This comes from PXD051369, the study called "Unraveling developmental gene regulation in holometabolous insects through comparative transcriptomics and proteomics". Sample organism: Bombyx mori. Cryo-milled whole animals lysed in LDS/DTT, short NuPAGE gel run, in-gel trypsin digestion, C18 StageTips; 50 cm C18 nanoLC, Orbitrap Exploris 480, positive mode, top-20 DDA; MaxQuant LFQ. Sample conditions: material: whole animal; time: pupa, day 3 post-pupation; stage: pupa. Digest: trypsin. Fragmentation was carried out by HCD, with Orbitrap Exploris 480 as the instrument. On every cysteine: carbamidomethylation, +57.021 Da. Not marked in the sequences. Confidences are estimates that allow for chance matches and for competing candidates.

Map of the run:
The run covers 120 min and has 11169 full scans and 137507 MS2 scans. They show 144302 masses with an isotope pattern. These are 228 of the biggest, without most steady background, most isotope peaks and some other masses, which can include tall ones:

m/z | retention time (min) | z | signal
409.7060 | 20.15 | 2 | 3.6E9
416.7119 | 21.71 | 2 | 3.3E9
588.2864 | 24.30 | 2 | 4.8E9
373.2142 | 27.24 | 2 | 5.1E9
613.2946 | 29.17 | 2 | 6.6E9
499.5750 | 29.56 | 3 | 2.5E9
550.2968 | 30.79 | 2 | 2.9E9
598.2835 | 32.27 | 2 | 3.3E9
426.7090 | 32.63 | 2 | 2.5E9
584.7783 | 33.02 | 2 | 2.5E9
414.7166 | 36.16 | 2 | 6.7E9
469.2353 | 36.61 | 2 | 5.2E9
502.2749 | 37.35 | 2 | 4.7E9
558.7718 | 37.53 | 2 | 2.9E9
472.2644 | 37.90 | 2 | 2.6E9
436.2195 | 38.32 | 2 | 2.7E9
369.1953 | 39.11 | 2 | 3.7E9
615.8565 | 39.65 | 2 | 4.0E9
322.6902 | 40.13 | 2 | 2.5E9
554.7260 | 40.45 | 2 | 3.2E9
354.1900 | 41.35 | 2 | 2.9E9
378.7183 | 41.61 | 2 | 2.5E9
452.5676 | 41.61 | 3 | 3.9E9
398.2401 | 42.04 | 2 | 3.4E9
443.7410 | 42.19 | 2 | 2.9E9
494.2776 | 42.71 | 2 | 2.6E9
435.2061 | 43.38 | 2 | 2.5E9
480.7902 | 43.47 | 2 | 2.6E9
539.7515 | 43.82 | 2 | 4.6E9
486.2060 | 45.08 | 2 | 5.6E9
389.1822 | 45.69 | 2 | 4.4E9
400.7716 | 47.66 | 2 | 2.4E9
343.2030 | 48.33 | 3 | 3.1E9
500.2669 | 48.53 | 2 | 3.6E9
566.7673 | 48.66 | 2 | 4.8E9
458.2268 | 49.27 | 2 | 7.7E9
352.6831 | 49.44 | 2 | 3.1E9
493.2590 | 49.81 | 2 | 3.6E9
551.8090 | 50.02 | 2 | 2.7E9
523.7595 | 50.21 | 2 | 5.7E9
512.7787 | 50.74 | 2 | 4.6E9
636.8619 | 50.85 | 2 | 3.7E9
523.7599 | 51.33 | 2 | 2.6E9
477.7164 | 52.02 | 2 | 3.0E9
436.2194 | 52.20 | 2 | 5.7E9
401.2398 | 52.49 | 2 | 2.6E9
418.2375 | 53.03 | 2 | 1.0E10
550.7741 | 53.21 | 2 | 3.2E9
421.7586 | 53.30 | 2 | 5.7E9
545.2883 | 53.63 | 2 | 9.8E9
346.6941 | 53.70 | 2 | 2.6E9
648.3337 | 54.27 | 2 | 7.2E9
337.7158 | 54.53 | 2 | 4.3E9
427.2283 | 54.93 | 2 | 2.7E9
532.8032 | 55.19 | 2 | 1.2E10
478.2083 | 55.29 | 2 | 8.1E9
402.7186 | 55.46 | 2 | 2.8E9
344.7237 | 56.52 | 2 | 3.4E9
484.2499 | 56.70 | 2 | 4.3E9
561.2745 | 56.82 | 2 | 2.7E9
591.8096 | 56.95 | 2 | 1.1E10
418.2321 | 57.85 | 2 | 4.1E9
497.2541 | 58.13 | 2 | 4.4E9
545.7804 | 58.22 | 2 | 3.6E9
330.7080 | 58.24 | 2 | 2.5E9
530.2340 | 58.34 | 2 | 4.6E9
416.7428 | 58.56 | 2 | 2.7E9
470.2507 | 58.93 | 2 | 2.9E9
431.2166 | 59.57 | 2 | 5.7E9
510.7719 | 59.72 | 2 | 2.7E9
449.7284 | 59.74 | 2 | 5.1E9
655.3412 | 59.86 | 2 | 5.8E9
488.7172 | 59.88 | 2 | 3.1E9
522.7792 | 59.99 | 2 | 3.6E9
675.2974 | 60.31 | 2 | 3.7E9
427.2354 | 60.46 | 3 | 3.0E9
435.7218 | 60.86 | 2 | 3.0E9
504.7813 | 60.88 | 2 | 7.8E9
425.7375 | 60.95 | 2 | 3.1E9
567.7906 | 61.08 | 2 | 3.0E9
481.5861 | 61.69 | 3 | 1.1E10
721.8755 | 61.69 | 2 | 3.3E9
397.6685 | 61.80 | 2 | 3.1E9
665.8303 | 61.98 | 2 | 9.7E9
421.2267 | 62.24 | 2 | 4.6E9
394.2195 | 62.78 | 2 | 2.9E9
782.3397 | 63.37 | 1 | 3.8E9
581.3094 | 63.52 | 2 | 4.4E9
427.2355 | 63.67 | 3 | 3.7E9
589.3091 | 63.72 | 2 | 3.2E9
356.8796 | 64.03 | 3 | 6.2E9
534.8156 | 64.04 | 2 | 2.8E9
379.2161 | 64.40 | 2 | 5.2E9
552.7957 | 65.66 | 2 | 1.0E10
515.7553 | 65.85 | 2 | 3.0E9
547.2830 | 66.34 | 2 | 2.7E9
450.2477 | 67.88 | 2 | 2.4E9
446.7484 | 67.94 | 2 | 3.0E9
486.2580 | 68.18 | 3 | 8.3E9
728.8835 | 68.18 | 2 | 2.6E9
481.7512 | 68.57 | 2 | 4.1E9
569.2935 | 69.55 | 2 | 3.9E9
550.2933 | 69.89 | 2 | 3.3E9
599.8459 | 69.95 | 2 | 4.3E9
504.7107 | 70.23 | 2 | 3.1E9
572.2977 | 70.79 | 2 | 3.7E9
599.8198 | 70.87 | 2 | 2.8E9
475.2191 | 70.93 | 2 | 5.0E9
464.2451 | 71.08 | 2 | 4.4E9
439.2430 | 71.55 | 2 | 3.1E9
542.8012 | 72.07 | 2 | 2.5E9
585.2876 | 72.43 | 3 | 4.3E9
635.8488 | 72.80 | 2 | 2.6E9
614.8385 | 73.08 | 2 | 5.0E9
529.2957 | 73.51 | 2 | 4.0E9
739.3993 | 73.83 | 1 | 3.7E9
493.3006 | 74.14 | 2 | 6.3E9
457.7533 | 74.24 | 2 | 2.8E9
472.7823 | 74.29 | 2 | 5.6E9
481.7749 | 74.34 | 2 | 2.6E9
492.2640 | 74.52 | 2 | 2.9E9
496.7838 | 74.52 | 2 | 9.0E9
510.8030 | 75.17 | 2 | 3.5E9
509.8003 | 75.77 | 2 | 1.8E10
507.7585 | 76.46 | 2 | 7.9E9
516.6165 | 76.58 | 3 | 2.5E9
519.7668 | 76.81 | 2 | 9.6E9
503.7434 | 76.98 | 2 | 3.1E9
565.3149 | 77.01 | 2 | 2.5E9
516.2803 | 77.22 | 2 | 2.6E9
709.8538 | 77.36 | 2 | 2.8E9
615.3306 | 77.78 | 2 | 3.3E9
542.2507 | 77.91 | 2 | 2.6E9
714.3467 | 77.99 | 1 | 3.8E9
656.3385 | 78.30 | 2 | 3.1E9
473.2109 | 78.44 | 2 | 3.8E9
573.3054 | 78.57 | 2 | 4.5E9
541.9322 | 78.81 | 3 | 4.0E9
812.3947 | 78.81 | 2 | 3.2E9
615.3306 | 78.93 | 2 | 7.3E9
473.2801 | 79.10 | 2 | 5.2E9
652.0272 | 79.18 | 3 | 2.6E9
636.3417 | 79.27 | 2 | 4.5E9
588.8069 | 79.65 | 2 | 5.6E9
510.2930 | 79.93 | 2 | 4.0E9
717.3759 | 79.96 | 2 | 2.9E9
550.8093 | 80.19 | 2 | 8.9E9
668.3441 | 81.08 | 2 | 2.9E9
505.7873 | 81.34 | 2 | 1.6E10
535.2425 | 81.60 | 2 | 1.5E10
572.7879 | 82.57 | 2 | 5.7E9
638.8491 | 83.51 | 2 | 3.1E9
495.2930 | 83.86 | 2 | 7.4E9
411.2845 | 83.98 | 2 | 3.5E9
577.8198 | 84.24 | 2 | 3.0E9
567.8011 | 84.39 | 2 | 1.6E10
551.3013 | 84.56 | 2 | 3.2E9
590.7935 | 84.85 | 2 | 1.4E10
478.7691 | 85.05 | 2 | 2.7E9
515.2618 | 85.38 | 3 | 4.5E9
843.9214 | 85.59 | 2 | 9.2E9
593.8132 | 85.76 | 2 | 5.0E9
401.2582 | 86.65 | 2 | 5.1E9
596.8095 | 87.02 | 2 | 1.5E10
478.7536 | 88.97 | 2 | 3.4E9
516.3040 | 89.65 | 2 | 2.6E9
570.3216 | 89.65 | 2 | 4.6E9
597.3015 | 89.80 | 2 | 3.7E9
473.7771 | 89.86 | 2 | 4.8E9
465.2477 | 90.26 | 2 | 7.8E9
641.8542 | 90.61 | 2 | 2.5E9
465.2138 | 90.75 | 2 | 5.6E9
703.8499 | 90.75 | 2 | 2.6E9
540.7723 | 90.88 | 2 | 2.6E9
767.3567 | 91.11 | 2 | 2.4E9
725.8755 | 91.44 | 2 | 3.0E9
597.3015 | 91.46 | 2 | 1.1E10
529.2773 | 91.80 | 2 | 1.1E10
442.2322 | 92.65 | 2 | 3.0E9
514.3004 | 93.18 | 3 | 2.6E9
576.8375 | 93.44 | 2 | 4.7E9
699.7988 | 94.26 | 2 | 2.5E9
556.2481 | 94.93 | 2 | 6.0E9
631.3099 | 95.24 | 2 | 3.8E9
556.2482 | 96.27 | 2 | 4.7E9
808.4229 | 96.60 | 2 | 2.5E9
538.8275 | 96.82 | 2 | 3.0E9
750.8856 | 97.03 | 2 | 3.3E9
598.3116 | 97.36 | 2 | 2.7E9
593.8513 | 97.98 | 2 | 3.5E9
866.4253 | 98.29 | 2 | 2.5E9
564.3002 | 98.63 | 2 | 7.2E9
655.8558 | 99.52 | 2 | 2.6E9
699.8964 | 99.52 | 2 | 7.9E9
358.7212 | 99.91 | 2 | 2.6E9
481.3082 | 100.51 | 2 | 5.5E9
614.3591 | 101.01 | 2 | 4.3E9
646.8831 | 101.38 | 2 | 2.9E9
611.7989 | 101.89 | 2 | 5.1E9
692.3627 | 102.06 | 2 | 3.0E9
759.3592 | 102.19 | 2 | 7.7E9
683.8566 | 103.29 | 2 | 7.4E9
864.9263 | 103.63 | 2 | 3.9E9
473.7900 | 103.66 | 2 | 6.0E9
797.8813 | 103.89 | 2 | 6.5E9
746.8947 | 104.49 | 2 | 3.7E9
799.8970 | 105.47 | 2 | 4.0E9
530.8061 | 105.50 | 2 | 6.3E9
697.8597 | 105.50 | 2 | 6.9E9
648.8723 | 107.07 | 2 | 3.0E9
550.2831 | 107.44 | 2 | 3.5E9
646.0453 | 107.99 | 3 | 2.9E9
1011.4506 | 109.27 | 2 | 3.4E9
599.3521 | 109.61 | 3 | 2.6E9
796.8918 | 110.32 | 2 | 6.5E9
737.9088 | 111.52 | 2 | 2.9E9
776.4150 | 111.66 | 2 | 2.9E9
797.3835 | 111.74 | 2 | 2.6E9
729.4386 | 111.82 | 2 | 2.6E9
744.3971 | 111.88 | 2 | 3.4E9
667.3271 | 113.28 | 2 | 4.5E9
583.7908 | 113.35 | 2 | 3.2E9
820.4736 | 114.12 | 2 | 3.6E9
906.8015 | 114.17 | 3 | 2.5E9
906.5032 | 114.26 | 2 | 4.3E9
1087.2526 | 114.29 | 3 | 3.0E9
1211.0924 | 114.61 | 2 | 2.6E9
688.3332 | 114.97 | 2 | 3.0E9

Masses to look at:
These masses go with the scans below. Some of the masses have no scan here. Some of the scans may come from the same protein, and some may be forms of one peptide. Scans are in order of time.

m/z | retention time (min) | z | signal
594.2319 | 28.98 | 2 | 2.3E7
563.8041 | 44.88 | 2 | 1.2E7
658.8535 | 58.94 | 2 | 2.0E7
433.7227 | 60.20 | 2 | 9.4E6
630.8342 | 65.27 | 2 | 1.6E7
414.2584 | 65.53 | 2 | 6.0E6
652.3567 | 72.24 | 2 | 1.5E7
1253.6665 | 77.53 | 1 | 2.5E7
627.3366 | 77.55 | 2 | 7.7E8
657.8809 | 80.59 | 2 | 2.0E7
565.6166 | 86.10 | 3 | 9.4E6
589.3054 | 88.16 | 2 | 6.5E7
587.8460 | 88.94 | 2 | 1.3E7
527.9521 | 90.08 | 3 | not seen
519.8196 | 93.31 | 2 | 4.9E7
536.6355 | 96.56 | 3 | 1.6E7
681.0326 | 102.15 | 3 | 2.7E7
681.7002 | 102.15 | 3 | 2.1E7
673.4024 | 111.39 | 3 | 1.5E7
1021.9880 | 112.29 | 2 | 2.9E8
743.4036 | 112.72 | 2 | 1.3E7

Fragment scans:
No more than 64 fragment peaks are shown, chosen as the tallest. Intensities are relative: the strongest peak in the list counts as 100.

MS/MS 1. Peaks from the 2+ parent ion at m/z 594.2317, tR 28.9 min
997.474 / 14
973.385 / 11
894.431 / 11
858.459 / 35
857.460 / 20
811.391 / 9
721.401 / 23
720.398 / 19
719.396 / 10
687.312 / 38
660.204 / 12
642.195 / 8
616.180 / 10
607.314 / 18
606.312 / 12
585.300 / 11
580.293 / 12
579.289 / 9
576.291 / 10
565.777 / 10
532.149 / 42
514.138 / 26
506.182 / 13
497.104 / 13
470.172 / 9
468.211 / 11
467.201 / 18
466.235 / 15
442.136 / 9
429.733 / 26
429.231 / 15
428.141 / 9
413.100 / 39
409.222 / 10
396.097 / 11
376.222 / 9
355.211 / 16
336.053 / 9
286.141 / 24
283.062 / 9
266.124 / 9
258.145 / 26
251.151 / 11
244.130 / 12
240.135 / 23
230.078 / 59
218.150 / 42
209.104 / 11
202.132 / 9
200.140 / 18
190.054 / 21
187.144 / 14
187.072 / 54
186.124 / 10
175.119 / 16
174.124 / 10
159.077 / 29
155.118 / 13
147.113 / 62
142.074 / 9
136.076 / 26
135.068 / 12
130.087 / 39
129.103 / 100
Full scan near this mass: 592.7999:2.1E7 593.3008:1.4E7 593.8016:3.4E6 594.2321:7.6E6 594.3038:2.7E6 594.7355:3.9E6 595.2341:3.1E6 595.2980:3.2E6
Peak identities: -
Best candidate: no reliable match

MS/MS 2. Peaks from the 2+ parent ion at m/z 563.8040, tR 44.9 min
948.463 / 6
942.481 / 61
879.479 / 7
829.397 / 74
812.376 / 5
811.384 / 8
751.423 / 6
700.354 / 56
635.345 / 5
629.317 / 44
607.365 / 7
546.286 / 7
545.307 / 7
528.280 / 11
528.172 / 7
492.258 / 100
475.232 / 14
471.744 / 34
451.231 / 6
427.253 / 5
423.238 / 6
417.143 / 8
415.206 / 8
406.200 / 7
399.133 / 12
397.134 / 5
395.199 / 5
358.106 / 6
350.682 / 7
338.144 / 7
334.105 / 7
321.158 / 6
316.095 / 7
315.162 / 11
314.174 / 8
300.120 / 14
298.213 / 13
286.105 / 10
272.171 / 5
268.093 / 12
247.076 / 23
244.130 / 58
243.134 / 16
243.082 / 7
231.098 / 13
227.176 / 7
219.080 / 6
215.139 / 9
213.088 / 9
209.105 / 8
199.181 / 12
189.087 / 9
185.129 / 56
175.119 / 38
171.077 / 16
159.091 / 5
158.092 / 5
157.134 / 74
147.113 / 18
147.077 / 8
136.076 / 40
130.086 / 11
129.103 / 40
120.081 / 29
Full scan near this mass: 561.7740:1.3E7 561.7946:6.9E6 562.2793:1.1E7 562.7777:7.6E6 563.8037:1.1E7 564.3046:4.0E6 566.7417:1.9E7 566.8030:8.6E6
Peak identities:
y(1) +R 175.119
y(4) +PGY 492.258
y(5) +H 629.317
y(5)++ 315.162
y(6) +A 700.354
y(6)++ 350.682
y(7) +E 829.397
y(7)++ 415.206
y(8) +L 942.481
y(8)++ 471.744
b(2) +AL 185.129
b(3) +L 298.213
b(4) +E 427.253
y(1)-NH3 158.092
y(2)-NH3 321.158
y(4)-NH3 475.232
y(7)-H2O 811.384
y(7)-NH3 812.376
y(7)-H2O++ 406.200
a(2) 157.134
internal-LL-CO 199.181
internal-AH 209.105
internal-LE-CO 215.139
internal-LL 227.176
internal-LE 243.134
internal-LEA 314.174
internal-EAH 338.144
internal-LEAH 451.231
immonium Y 136.076
Best candidate: ALLEAHPGYR
ID confidence: secure, 99%
Source protein: Protein N-terminal asparagine amidohydrolase (A0A8R2GD00)

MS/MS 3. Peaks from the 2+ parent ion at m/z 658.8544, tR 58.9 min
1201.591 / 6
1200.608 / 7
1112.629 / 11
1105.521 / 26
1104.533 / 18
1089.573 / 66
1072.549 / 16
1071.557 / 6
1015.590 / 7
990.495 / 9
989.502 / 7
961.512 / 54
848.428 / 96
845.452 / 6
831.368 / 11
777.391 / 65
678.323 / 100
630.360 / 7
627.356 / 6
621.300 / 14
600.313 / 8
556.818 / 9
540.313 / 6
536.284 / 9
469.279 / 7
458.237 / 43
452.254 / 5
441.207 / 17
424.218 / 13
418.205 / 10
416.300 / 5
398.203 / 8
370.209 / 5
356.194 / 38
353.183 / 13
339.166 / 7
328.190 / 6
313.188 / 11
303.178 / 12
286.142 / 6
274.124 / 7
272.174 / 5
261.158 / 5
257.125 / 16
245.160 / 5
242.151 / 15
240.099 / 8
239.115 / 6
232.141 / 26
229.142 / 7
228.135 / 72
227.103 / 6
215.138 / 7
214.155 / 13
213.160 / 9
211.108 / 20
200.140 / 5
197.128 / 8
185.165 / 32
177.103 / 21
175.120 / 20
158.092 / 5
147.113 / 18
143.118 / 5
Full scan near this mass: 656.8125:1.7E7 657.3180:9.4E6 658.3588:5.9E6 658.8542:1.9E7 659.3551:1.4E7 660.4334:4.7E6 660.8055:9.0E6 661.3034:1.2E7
Peak identities:
y(1) +R 175.120
y(2) +G 232.141
y(4) +PE 458.237
y(5) +Y 621.300
y(6) +G 678.323
y(7) +V 777.391
y(8) +A 848.428
y(9) +L 961.512
y(10) +Q 1089.573
b(2) +VQ 228.135
b(3) +Q 356.194
b(4) +L 469.279
b(5) +A 540.313
y(1)-NH3 158.092
y(4)-NH3 441.207
y(10)-H2O 1071.557
y(10)-NH3 1072.549
y(10)-H2O++ 536.284
y(11)-NH3 1200.608
y(11)-H2O++ 600.313
b(2)-NH3 211.108
b(3)-NH3 339.166
b(4)-NH3 452.254
a(2) 200.140
internal-QL-CO 214.155
internal-PE 227.103
internal-QL 242.151
internal-QQ 257.125
internal-QLA 313.188
internal-QQL 370.209
Best candidate: VQQLAVGYPEGR
ID confidence: secure, 99%
Source protein: Protein N-terminal asparagine amidohydrolase (A0A8R2GD00)

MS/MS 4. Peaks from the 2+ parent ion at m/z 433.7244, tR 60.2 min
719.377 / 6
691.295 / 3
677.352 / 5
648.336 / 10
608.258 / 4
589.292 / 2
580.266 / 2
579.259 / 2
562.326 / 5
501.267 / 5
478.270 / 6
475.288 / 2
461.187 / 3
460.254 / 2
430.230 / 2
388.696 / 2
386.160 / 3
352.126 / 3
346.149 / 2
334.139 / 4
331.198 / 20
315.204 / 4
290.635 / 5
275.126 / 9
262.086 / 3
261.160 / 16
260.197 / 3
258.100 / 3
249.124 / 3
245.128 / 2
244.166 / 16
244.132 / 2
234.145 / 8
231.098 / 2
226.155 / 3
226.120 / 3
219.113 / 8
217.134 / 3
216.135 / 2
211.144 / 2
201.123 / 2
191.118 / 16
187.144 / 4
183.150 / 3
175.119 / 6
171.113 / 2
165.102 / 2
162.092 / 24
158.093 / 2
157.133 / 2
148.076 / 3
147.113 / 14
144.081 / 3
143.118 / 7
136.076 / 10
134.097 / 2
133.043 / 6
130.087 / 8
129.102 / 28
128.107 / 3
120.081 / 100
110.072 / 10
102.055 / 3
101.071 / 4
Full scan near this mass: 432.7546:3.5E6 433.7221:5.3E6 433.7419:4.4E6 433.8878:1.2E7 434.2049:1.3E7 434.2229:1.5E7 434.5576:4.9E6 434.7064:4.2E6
Peak identities:
y(1) +K 147.113
y(2) +P 244.166
y(3) +A 315.204
y(4) +D 430.230
y(5) +A 501.267
y(6) +F 648.336
y(7) +A 719.377
b(2) +FA 219.113
y(1)-H2O 129.102
y(1)-NH3 130.087
y(2)-H2O 226.155
a(2) 191.118
internal-FAD 334.139
immonium F 120.081
Best candidate: FAFADAPK
ID confidence: secure, 99%
Source protein: Rab-GAP TBC domain-containing protein (101739463, A0A8R2AP14)

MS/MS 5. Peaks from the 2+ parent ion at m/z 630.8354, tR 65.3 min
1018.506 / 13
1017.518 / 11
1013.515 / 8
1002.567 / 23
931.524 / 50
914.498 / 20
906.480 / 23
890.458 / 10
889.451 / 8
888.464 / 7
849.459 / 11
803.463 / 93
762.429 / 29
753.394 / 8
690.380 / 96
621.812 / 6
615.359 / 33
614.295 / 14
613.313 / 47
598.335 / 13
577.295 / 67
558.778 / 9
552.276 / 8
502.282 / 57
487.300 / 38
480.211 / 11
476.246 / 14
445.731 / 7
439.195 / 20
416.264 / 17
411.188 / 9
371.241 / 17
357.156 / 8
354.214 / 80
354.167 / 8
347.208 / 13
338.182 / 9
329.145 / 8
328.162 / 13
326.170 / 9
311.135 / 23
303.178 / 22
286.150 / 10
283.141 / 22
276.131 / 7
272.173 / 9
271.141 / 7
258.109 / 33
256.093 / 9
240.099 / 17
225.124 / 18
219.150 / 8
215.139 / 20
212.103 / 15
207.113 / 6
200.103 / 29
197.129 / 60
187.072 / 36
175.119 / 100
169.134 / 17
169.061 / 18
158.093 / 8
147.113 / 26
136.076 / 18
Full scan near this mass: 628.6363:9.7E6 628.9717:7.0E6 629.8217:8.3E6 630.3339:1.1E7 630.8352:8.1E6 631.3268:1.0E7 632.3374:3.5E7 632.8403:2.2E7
Peak identities:
y(1) +R 175.119
y(3) +TA 347.208
y(4) +E 476.246
y(5) +T 577.295
y(6) +L 690.380
y(7) +L 803.463
y(8) +Q 931.524
y(9) +A 1002.567
b(2) +EG 187.072
b(3) +A 258.109
b(4) +A 329.145
y(1)-NH3 158.093
y(8)-NH3 914.498
b(2)-H2O 169.061
b(3)-H2O 240.099
b(4)-H2O 311.135
b(5)-H2O 439.195
b(6)-H2O 552.276
internal-LT-H2O 197.129
internal-AQ 200.103
internal-LT 215.139
internal-AAQ 271.141
internal-GAAQ 328.162
Best candidate: EGAAQLLTETAR via the M+1 peak
ID confidence: secure, 99%
Source protein: Protein N-terminal asparagine amidohydrolase (A0A8R2GD00)

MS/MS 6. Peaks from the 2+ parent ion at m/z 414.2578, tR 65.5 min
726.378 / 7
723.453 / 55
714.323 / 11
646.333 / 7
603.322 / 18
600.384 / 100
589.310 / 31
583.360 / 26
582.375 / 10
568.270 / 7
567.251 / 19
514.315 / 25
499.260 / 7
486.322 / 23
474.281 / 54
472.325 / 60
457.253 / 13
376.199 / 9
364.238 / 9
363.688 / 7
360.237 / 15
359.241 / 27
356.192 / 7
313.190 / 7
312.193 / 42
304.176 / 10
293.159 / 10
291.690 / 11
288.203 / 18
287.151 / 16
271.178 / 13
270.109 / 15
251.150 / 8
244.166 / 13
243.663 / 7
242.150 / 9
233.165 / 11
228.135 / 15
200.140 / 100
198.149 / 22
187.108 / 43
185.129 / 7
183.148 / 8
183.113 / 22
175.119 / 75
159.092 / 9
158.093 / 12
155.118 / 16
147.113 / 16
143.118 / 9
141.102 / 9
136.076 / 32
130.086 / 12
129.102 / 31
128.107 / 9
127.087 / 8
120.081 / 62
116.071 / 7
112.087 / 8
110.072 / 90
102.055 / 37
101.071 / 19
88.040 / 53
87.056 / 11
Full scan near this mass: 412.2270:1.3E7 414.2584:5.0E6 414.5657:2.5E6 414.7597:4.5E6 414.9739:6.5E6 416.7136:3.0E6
Peak identities:
y(1) +R 175.119
y(2) +L 288.203
y(3) +A 359.241
y(4) +L 472.325
y(5) +Q 600.384
b(2) +NL 228.135
b(3) +Q 356.192
y(1)-NH3 158.093
y(2)-NH3 271.178
y(5)-NH3 583.360
a(1) 87.056
a(2) 200.140
internal-QLA 313.190
immonium Q 101.071
immonium R-NH3 112.087
Best candidate: NLQLALR
ID confidence: secure, 99%
Source protein: Alpha-1,3/1,6-mannosyltransferase ALG2 (101737122, A0A8R1WKV1)

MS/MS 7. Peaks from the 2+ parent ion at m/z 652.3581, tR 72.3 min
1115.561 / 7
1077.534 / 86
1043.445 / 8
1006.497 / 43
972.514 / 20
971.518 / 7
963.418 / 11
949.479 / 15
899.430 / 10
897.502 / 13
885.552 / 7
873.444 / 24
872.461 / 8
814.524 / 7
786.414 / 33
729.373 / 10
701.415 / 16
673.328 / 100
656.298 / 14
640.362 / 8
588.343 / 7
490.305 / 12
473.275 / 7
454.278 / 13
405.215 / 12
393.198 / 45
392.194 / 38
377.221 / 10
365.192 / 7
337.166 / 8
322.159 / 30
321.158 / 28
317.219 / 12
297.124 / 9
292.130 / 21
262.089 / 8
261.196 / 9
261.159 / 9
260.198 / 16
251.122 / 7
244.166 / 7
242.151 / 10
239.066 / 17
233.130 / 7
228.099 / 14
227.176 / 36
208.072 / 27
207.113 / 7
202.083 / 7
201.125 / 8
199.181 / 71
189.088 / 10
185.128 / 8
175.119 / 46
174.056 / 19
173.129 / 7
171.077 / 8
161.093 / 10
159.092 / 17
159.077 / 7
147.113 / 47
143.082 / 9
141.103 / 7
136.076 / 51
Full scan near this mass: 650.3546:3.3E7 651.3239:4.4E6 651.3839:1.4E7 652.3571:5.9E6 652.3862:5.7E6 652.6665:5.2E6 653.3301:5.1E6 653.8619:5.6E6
Peak identities:
y(1) +R 175.119
y(6) 673.328
y(6)++ 337.166
y(7) +L 786.414
y(8) +Y 949.479
y(9) +G 1006.497
y(10) +A 1077.534
b(2) +LL 227.176
y(6)-NH3 656.298
a(2) 199.181
internal-LA 185.128
internal-NS 202.083
internal-LAG 242.151
internal-AGY 292.130
internal-LAGY 405.215
immonium Y 136.076
Best candidate: LLAGYLPANSER
ID confidence: probable, 90%
Source protein: Rab-GAP TBC domain-containing protein (101739463, A0A8R2AP14)

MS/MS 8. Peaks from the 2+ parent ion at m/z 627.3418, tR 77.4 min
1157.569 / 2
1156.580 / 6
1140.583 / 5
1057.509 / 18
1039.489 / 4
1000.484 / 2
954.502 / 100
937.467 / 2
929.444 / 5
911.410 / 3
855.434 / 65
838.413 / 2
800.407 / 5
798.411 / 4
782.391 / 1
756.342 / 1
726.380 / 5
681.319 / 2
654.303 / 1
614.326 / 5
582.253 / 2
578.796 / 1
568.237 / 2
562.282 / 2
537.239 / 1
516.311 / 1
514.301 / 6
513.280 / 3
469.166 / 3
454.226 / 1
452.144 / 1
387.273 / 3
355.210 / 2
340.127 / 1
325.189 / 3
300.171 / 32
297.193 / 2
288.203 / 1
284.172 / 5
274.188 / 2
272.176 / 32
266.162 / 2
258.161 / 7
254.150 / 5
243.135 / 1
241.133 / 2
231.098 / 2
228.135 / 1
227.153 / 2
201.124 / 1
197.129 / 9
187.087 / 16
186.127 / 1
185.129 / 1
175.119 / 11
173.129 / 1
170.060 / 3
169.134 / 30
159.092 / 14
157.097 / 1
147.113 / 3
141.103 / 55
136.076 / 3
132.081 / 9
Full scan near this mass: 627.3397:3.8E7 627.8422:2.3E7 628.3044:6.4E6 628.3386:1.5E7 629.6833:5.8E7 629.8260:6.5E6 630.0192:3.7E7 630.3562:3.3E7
Peak identities:
y(1) +R 175.119
y(2) +L 288.203
y(4) +PE 514.301
y(6) +PD 726.380
y(10) 1140.583
b(2) +LA 185.129
y(10)-NH3++ 562.282
Best candidate: LATELPDPELR
ID confidence: probable, 90%
Source protein: Cullin-5 (101741088, A0A8R2ARF5)

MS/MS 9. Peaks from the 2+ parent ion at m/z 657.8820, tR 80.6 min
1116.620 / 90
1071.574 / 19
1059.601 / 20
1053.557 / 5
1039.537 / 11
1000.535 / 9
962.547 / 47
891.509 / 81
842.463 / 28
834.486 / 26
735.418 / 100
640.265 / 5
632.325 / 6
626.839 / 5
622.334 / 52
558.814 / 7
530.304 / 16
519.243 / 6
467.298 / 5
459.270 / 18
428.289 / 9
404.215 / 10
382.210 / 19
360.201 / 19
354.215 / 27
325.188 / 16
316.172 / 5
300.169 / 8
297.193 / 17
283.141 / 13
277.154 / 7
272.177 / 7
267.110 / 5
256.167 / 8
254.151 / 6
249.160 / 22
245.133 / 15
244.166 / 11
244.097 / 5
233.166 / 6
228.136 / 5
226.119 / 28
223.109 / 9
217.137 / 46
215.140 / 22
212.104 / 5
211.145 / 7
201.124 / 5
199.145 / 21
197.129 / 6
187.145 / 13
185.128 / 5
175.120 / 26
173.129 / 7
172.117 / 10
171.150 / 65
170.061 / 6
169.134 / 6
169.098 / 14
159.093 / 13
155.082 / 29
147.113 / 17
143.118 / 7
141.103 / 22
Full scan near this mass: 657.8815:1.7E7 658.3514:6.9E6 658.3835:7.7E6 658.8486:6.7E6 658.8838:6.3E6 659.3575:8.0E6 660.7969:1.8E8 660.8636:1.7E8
Peak identities:
y(1) +R 175.120
y(3) +GQ 360.201
y(4) +V 459.270
y(5) +Y 622.334
y(6) +L 735.418
y(7) +V 834.486
y(8) +G 891.509
y(9) +A 962.547
y(10) +P 1059.601
y(10)++ 530.304
y(11) +G 1116.620
y(11)++ 558.814
b(2) +VV 199.145
b(3) +G 256.167
a(2) 171.150
internal-PA-CO 141.103
internal-GP 155.082
internal-PA 169.098
internal-GPA 226.119
internal-AGV 228.136
internal-LY-CO 249.160
internal-VGP 254.151
internal-LY 277.154
internal-GPAG 283.141
internal-VGPA 325.188
Best candidate: VVGPAGVLYVGQR
ID confidence: secure, 99%
Source protein: Protein N-terminal asparagine amidohydrolase (A0A8R2GD00)

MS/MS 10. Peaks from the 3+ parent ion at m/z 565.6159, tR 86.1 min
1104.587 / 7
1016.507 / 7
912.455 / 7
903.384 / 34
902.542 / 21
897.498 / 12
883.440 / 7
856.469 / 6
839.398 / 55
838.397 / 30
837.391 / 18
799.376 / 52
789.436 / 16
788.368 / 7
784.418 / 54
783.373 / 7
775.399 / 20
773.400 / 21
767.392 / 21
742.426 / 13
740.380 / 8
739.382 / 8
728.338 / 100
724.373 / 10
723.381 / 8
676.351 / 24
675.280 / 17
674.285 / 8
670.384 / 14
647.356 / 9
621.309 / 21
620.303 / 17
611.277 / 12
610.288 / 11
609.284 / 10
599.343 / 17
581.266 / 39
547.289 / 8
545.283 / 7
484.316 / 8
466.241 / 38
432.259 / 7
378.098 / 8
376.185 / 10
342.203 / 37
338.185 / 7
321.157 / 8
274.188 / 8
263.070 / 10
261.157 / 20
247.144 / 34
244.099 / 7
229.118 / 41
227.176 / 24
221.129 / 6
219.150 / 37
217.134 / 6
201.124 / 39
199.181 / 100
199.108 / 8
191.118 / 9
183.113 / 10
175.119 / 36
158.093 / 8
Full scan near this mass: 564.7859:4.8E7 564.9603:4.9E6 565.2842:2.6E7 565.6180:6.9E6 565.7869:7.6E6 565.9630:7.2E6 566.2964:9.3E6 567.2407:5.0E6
Peak identities:
y(6) 742.426
y(7) +N 856.469
y(9) +TF 1104.587
b(2) +LD 229.118
a(2) 201.124
Best candidate: LDDM(+15.99)VTFNPHFTLK via the M+1 peak
ID confidence: uncertain, 50%
Source protein: Serpin domain-containing protein (A0A8R2AMK8), if the peptide is right

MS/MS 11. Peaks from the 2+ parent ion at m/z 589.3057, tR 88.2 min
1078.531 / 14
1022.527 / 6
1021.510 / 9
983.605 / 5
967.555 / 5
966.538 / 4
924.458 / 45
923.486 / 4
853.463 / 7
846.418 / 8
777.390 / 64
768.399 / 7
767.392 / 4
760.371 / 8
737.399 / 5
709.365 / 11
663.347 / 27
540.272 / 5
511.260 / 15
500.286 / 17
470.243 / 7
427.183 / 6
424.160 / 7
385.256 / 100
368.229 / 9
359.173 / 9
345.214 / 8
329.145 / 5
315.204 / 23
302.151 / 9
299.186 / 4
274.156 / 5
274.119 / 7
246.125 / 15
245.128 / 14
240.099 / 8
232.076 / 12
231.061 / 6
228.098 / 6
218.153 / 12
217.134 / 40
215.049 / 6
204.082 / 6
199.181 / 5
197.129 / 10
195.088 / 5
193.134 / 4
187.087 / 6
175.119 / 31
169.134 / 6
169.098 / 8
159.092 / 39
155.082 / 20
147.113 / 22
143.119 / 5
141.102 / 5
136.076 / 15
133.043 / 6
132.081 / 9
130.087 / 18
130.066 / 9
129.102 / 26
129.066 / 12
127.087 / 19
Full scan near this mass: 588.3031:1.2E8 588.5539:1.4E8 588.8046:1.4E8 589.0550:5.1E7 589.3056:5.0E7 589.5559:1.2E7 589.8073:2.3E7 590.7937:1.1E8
Peak identities:
y(1) +R 175.119
y(3) +PL 385.256
y(4) +D 500.286
y(5) +Y 663.347
y(6) +N 777.390
y(7) +F 924.458
y(8) +P 1021.510
y(8)++ 511.260
y(9) +G 1078.531
y(3)-NH3 368.229
a(2) 129.102
internal-GP-CO 127.087
internal-GP 155.082
internal-PF-CO 217.134
internal-PF 245.128
internal-GPF 302.151
internal-PFN 359.173
immonium Y 136.076
Best candidate: VGPFNYDPLR
ID confidence: secure, 99%
Source protein: Protein N-terminal asparagine amidohydrolase (A0A8R2GD00)

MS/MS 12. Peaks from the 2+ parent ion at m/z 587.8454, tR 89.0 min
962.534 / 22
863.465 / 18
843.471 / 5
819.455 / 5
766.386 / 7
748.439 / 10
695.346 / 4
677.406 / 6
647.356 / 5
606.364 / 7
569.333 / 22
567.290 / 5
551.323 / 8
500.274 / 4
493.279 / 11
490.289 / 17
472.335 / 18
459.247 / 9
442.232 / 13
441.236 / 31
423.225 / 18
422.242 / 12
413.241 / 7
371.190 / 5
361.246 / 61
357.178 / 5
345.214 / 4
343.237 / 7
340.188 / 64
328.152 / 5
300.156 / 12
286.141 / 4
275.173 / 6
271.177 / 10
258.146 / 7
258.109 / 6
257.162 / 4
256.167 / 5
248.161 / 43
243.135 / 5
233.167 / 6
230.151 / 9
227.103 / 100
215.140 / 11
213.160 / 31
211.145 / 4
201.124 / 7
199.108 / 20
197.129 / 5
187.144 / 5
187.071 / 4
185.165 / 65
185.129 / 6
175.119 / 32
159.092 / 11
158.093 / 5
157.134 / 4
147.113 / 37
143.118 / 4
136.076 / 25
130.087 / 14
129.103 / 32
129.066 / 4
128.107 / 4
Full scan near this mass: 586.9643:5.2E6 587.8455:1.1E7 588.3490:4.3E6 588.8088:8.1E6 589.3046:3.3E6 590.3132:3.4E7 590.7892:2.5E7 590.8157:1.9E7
Peak identities:
y(1) +K 147.113
y(2) +Q 275.173
y(3) +F 422.242
y(4) +A 493.279
y(5) +L 606.364
y(6) +A 677.406
y(7) +A 748.439
y(8) +D 863.465
y(9) +V 962.534
b(2) +LV 213.160
b(6) 569.333
y(1)-H2O 129.103
y(1)-NH3 130.087
y(2)-H2O 257.162
y(2)-NH3 258.146
b(6)-H2O 551.323
a(2) 185.165
internal-AAL 256.167
internal-DAA 258.109
internal-VDA 286.141
internal-VDAA 357.178
Best candidate: LVVDAALAFQK
ID confidence: secure, 99%
Source protein: Alpha-1,3/1,6-mannosyltransferase ALG2 (101737122, A0A8R1WKV1)

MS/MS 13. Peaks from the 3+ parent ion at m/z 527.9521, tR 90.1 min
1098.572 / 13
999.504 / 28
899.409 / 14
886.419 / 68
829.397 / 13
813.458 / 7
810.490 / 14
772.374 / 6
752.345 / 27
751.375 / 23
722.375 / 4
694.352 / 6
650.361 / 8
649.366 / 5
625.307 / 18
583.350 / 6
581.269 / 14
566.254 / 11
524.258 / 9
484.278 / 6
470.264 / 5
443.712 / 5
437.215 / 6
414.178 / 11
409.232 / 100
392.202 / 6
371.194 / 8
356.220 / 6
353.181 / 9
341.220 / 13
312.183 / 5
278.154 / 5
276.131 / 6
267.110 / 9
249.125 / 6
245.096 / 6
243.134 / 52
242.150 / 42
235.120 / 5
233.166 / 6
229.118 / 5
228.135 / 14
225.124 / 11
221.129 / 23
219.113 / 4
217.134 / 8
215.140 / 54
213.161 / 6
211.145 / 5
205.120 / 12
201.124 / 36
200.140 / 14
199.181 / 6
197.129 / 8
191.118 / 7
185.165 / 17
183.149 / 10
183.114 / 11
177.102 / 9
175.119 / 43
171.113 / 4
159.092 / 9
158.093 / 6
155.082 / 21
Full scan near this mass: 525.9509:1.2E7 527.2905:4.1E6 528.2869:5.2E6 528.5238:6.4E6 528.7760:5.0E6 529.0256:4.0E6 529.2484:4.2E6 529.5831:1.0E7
Peak identities:
y(1) +R 175.119
y(3) +PH 409.232
y(3)++ 205.120
y(4) +D 524.258
y(5) +T 625.307
y(6) +F 772.374
y(7) +G 829.397
y(8) +G 886.419
y(8)++ 443.712
y(9) +I 999.504
y(10) +V 1098.572
b(2) +LE 243.134
b(3) +L 356.220
b(4) +Q 484.278
b(5) +V 583.350
y(1)-NH3 158.093
y(3)-NH3 392.202
b(2)-H2O 225.124
a(2) 215.140
internal-IG 171.113
internal-VI-CO 185.165
internal-QV-CO 200.140
internal-VI 213.161
internal-FT-CO 221.129
internal-QV 228.135
internal-PH 235.120
internal-LQ 242.150
internal-FT 249.125
internal-LQV 341.220
internal-ELQ-H2O 353.181
internal-ELQ 371.194
internal-ELQV 470.264
Best candidate: LELQVIGGFTDPHR
ID confidence: secure, 99%
Source protein: Protein N-terminal asparagine amidohydrolase (A0A8R2GD00)

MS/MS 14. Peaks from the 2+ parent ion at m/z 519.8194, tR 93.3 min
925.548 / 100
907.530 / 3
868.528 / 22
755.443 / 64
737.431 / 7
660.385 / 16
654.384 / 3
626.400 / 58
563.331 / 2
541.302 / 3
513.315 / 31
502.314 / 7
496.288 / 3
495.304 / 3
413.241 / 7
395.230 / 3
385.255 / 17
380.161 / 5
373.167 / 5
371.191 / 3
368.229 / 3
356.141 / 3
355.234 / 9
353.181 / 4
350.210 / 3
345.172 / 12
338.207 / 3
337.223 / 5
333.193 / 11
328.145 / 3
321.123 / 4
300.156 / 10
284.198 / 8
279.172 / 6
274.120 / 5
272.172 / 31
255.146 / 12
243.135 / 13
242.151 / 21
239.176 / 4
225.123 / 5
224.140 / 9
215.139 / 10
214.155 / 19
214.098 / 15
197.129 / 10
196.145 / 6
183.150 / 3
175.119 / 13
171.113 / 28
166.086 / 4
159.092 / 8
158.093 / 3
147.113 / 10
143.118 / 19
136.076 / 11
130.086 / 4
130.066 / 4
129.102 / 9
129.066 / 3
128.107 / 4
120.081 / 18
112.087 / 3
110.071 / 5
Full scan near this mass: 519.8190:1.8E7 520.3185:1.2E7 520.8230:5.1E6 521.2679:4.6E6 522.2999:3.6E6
Peak identities:
y(1) +R 175.119
y(2) +P 272.172
y(3) +I 385.255
y(4) +Q 513.315
y(5) +L 626.400
y(6) +E 755.443
y(7) +L 868.528
y(8) +G 925.548
b(2) +IG 171.113
b(3) +L 284.198
b(4) +E 413.241
b(6) +LQ 654.384
y(1)-NH3 158.093
y(2)-NH3 255.146
y(3)-NH3 368.229
y(4)-H2O 495.304
y(4)-NH3 496.288
y(6)-H2O 737.431
y(8)-H2O 907.530
b(4)-H2O 395.230
a(2) 143.118
internal-LQ-CO 214.155
internal-LE-CO 215.139
internal-LE-H2O 225.123
internal-LQ 242.151
internal-LE 243.135
internal-GLE 300.156
internal-ELQ-H2O 353.181
internal-LQI 355.234
internal-ELQ 371.191
immonium R-NH3 112.087
Best candidate: IGLELQIPR
ID confidence: secure, 99%
Source protein: Serpin domain-containing protein (A0A8R2AMK8)

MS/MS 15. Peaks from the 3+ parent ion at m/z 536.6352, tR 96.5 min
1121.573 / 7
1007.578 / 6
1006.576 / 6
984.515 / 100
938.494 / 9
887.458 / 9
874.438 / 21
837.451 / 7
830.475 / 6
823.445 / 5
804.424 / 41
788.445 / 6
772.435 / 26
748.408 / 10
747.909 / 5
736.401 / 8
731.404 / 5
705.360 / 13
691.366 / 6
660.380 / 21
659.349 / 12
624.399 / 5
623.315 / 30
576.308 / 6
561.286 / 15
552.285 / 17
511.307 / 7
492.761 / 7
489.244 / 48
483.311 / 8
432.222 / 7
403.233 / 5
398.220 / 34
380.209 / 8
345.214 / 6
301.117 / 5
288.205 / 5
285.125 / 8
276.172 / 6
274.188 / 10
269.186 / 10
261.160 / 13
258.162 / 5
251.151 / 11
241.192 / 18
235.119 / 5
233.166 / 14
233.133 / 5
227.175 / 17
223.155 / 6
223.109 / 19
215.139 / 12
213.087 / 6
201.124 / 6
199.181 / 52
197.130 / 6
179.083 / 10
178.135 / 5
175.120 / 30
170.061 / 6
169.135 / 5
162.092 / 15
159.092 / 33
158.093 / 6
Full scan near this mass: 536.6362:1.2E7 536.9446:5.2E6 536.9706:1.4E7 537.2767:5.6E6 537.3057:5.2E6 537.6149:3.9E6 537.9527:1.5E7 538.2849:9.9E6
Peak identities:
y(1) +R 175.120
y(4) +GAE 432.222
y(5) +G 489.244
y(7) +GI 659.349
y(8) +L 772.435
y(9) +D 887.458
y(10) +P 984.515
y(10)++ 492.761
y(11) +H 1121.573
y(11)++ 561.286
y(13)++ +FL 691.366
y(14)++ +L 747.909
b(2) +IL 227.175
b(9) 1006.576
y(1)-NH3 158.093
y(11)-H2O++ 552.285
a(2) 199.181
internal-PD 213.087
internal-LH-CO 223.155
internal-LF-CO 233.166
internal-HP 235.119
internal-LH 251.151
internal-LF 261.160
internal-FLH 398.220
internal-LFLH 511.307
b(9) isotope 1007.578
Best candidate: ILFLHPDLGIGGAER
ID confidence: secure, 99%
Source protein: Alpha-1,3/1,6-mannosyltransferase ALG2 (101737122, A0A8R1WKV1)

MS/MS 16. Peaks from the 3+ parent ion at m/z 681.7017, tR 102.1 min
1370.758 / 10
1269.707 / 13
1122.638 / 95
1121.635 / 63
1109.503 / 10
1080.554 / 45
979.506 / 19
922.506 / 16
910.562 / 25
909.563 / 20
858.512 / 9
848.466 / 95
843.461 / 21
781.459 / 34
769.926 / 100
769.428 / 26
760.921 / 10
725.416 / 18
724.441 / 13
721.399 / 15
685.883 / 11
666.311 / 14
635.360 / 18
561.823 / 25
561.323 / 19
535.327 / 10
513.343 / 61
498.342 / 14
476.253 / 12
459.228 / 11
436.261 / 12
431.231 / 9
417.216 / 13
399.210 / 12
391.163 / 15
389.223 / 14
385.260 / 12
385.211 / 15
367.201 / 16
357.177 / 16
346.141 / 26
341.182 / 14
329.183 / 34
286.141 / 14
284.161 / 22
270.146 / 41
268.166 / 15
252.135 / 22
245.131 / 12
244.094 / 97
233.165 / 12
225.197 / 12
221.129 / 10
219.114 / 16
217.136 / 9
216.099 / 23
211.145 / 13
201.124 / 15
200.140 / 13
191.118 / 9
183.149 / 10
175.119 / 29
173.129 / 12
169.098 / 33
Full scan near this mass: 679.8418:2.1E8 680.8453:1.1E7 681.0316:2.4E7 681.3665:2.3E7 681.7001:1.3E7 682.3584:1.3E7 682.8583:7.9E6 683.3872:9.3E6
Peak identities:
y(1) +R 175.119
y(3) +PL 385.260
y(4) +L 498.342
y(6) +PE 724.441
y(7) +G 781.459
y(8) +K 909.563
y(10) +PD 1121.635
y(10)++ 561.323
y(14)++ 769.428
b(3) +AGD 244.094
b(4) +L 357.177
y(14)-NH3++ 760.921
a(3) 216.099
a(4) 329.183
internal-PAT-H2O 252.135
internal-PAT 270.146
internal-GDL 286.141
internal-PDK 341.182
internal-FPAT 417.216
y(10)++ isotope 561.823
y(14)++ isotope 769.926
y(8) isotope 910.562
y(10) isotope 1122.638
Best candidate: AGDLFPATFPDKGPELPLR via the M+2 peak
ID confidence: secure, 99%
Source protein: Protein N-terminal asparagine amidohydrolase (A0A8R2GD00)

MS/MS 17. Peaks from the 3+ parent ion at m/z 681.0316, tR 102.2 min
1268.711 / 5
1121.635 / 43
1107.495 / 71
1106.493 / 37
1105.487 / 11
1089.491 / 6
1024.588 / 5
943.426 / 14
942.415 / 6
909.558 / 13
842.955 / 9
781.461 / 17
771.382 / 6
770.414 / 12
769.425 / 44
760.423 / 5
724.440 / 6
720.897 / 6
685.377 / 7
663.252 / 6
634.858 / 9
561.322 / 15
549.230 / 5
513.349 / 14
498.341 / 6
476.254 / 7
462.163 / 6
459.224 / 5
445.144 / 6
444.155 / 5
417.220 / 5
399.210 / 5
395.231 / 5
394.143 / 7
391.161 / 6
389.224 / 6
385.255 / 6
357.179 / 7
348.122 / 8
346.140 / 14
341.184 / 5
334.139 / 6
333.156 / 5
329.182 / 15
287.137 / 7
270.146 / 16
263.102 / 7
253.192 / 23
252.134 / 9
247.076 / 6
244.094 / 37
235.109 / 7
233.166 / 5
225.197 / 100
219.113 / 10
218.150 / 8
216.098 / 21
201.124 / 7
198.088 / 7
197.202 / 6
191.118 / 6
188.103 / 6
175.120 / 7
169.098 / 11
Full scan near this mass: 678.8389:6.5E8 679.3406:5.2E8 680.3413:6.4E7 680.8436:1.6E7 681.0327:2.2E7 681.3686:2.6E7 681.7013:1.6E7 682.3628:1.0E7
Peak identities:
y(1) +R 175.120
y(3) +PL 385.255
y(4) +L 498.341
y(6) +PE 724.440
y(7) +G 781.461
y(8) +K 909.558
y(9) +D 1024.588
y(10) +P 1121.635
y(10)++ 561.322
y(11) +F 1268.711
y(11)++ 634.858
y(12)++ +T 685.377
y(13)++ +A 720.897
y(14)++ +P 769.425
y(15)++ +F 842.955
b(3) +AGD 244.094
b(4) +L 357.179
y(14)-H2O++ 760.423
a(3) 216.098
a(4) 329.182
internal-PAT-H2O 252.134
internal-PAT 270.146
internal-PDK 341.184
Best candidate: AGDLFPATFPDKGPELPLR
ID confidence: secure, 99%
Source protein: Protein N-terminal asparagine amidohydrolase (A0A8R2GD00)

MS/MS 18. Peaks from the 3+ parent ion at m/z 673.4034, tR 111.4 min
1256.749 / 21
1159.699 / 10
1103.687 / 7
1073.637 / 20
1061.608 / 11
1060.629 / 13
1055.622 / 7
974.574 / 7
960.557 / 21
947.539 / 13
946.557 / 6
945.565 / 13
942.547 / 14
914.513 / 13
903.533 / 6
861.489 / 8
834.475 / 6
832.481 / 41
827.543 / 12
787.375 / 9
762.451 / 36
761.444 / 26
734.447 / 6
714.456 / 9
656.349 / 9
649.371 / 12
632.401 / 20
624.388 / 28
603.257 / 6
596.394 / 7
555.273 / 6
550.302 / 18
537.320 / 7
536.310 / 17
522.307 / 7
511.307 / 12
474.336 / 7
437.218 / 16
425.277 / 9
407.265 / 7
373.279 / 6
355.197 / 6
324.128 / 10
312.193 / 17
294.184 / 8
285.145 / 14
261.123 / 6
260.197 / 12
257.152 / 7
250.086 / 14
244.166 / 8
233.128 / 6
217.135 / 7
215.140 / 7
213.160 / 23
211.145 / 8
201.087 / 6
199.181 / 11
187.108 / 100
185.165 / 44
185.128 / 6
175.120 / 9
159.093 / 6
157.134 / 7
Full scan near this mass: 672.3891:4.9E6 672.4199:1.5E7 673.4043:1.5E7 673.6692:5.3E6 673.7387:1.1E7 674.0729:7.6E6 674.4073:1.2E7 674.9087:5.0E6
Peak identities:
y(2) +IK 260.197
y(3) +L 373.279
y(4) +T 474.336
y(6) +SA 632.401
y(7) +E 761.444
y(8) +A 832.481
y(9) +L 945.565
y(11) +TL 1159.699
y(12) +P 1256.749
y(17)++ 903.533
b(2) +VL 213.160
b(6) 649.371
b(7) +L 762.451
b(9) +PT 960.557
b(10) +L 1073.637
b(10)++ 537.320
b(9)-H2O 942.547
b(10)-H2O 1055.622
a(2) 185.165
internal-LPT-H2O 294.184
internal-LPT 312.193
internal-LPTL 425.277
internal-IGEH 437.218
Best candidate: VLIGEHLPTLLAESATLIK
ID confidence: secure, 99%
Source protein: Cullin-5 (101741088, A0A8R2ARF5)

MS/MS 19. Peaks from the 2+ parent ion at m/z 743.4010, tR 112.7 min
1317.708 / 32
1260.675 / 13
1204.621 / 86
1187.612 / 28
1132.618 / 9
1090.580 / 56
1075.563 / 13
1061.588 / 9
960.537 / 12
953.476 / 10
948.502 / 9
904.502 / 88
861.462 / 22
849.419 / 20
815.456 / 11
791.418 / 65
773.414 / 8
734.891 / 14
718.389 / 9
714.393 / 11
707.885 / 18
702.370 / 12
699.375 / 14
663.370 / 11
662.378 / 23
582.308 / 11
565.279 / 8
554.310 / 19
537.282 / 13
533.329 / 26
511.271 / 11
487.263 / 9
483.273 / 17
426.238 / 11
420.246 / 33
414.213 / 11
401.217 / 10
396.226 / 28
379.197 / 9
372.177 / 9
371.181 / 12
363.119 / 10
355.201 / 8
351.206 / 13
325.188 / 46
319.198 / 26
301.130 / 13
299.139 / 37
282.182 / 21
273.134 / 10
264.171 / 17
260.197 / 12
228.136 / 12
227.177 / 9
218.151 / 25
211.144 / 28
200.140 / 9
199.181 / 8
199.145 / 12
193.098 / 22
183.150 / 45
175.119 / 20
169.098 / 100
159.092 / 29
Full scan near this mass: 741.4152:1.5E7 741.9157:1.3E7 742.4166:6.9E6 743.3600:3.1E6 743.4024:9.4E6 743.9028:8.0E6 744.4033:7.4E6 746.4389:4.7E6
Peak identities:
y(2) +AK 218.151
y(3) +T 319.198
y(4) +T 420.246
y(5) +L 533.329
y(6) +E 662.378
y(7) +E 791.418
y(8) +L 904.502
y(9) +W 1090.580
y(10) +N 1204.621
y(11) +L 1317.708
y(12)++ +P 707.885
b(2) +AP 169.098
b(3) +L 282.182
b(4) +N 396.226
b(5) +W 582.308
b(8) +LEE 953.476
y(2)-H2O 200.140
y(7)-H2O 773.414
y(9)-NH3++ 537.282
y(12)-NH3++ 699.375
b(3)-H2O 264.171
b(4)-NH3 379.197
b(5)-NH3 565.279
a(5) 554.310
precursor-NH3++ 734.891
internal-PL-CO 183.150
internal-PL 211.144
internal-LN 228.136
internal-NW-CO 273.134
internal-NW 301.130
internal-PLN 325.188
internal-LEE 372.177
internal-LNW 414.213
internal-PLNW 511.271
immonium W 159.092
Best candidate: APLNWLEELTTAK
ID confidence: secure, 99%
Source protein: Alpha-1,3/1,6-mannosyltransferase ALG2 (101737122, A0A8R1WKV1)

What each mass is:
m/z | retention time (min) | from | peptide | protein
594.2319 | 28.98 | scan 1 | unlabelled | -
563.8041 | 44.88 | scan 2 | ALLEAHPGYR | Protein N-terminal asparagine amidohydrolase (A0A8R2GD00)
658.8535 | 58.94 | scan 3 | VQQLAVGYPEGR | Protein N-terminal asparagine amidohydrolase (A0A8R2GD00)
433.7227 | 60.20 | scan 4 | FAFADAPK | Rab-GAP TBC domain-containing protein (A0A8R2AP14)
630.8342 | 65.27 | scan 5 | EGAAQLLTETAR via the M+1 peak | Protein N-terminal asparagine amidohydrolase (A0A8R2GD00)
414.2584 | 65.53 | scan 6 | NLQLALR | Alpha-1,3/1,6-mannosyltransferase ALG2 (A0A8R1WKV1)
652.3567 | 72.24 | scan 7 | LLAGYLPANSER | Rab-GAP TBC domain-containing protein (A0A8R2AP14)
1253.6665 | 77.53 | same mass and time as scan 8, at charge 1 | LATELPDPELR | Cullin-5 (A0A8R2ARF5)
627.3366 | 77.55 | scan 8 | LATELPDPELR | Cullin-5 (A0A8R2ARF5)
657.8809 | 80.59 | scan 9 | VVGPAGVLYVGQR | Protein N-terminal asparagine amidohydrolase (A0A8R2GD00)
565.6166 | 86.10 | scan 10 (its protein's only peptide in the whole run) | LDDM(+15.99)VTFNPHFTLK via the M+1 peak (uncertain) | Serpin domain-containing protein (A0A8R2AMK8), if the peptide is right (rests on one peptide)
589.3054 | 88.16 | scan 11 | VGPFNYDPLR | Protein N-terminal asparagine amidohydrolase (A0A8R2GD00)
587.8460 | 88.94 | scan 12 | LVVDAALAFQK | Alpha-1,3/1,6-mannosyltransferase ALG2 (A0A8R1WKV1)
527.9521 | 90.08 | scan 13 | LELQVIGGFTDPHR | Protein N-terminal asparagine amidohydrolase (A0A8R2GD00)
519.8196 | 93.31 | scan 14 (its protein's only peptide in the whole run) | IGLELQIPR | Serpin domain-containing protein (A0A8R2AMK8) (rests on one peptide)
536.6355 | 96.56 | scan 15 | ILFLHPDLGIGGAER | Alpha-1,3/1,6-mannosyltransferase ALG2 (A0A8R1WKV1)
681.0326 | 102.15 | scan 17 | AGDLFPATFPDKGPELPLR | Protein N-terminal asparagine amidohydrolase (A0A8R2GD00)
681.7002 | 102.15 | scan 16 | AGDLFPATFPDKGPELPLR via the M+2 peak | Protein N-terminal asparagine amidohydrolase (A0A8R2GD00)
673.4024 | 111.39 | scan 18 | VLIGEHLPTLLAESATLIK | Cullin-5 (A0A8R2ARF5)
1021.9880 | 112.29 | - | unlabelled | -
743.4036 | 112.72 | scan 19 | APLNWLEELTTAK | Alpha-1,3/1,6-mannosyltransferase ALG2 (A0A8R1WKV1)

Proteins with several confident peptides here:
- Scans 2, 3, 5, 9, 11, 13, 16 and 17: 7 peptides of Protein N-terminal asparagine amidohydrolase (A0A8R2GD00). These scans cover residues 19-53, 110-135, 185-203 and 230-239 of its 311 residues.
- Scans 4 and 7: 2 peptides of Rab-GAP TBC domain-containing protein (101739463, A0A8R2AP14). These scans cover residues 189-200 and 459-466 of its 475 residues.
- Scans 6, 12, 15 and 19: 4 peptides of Alpha-1,3/1,6-mannosyltransferase ALG2 (101737122, A0A8R1WKV1). These scans cover residues 4-29, 146-158 and 228-234 of its 421 residues.
- Scans 8 and 18: 2 peptides of Cullin-5 (101741088, A0A8R2ARF5). These scans cover residues 272-290 and 620-630 of its 779 residues.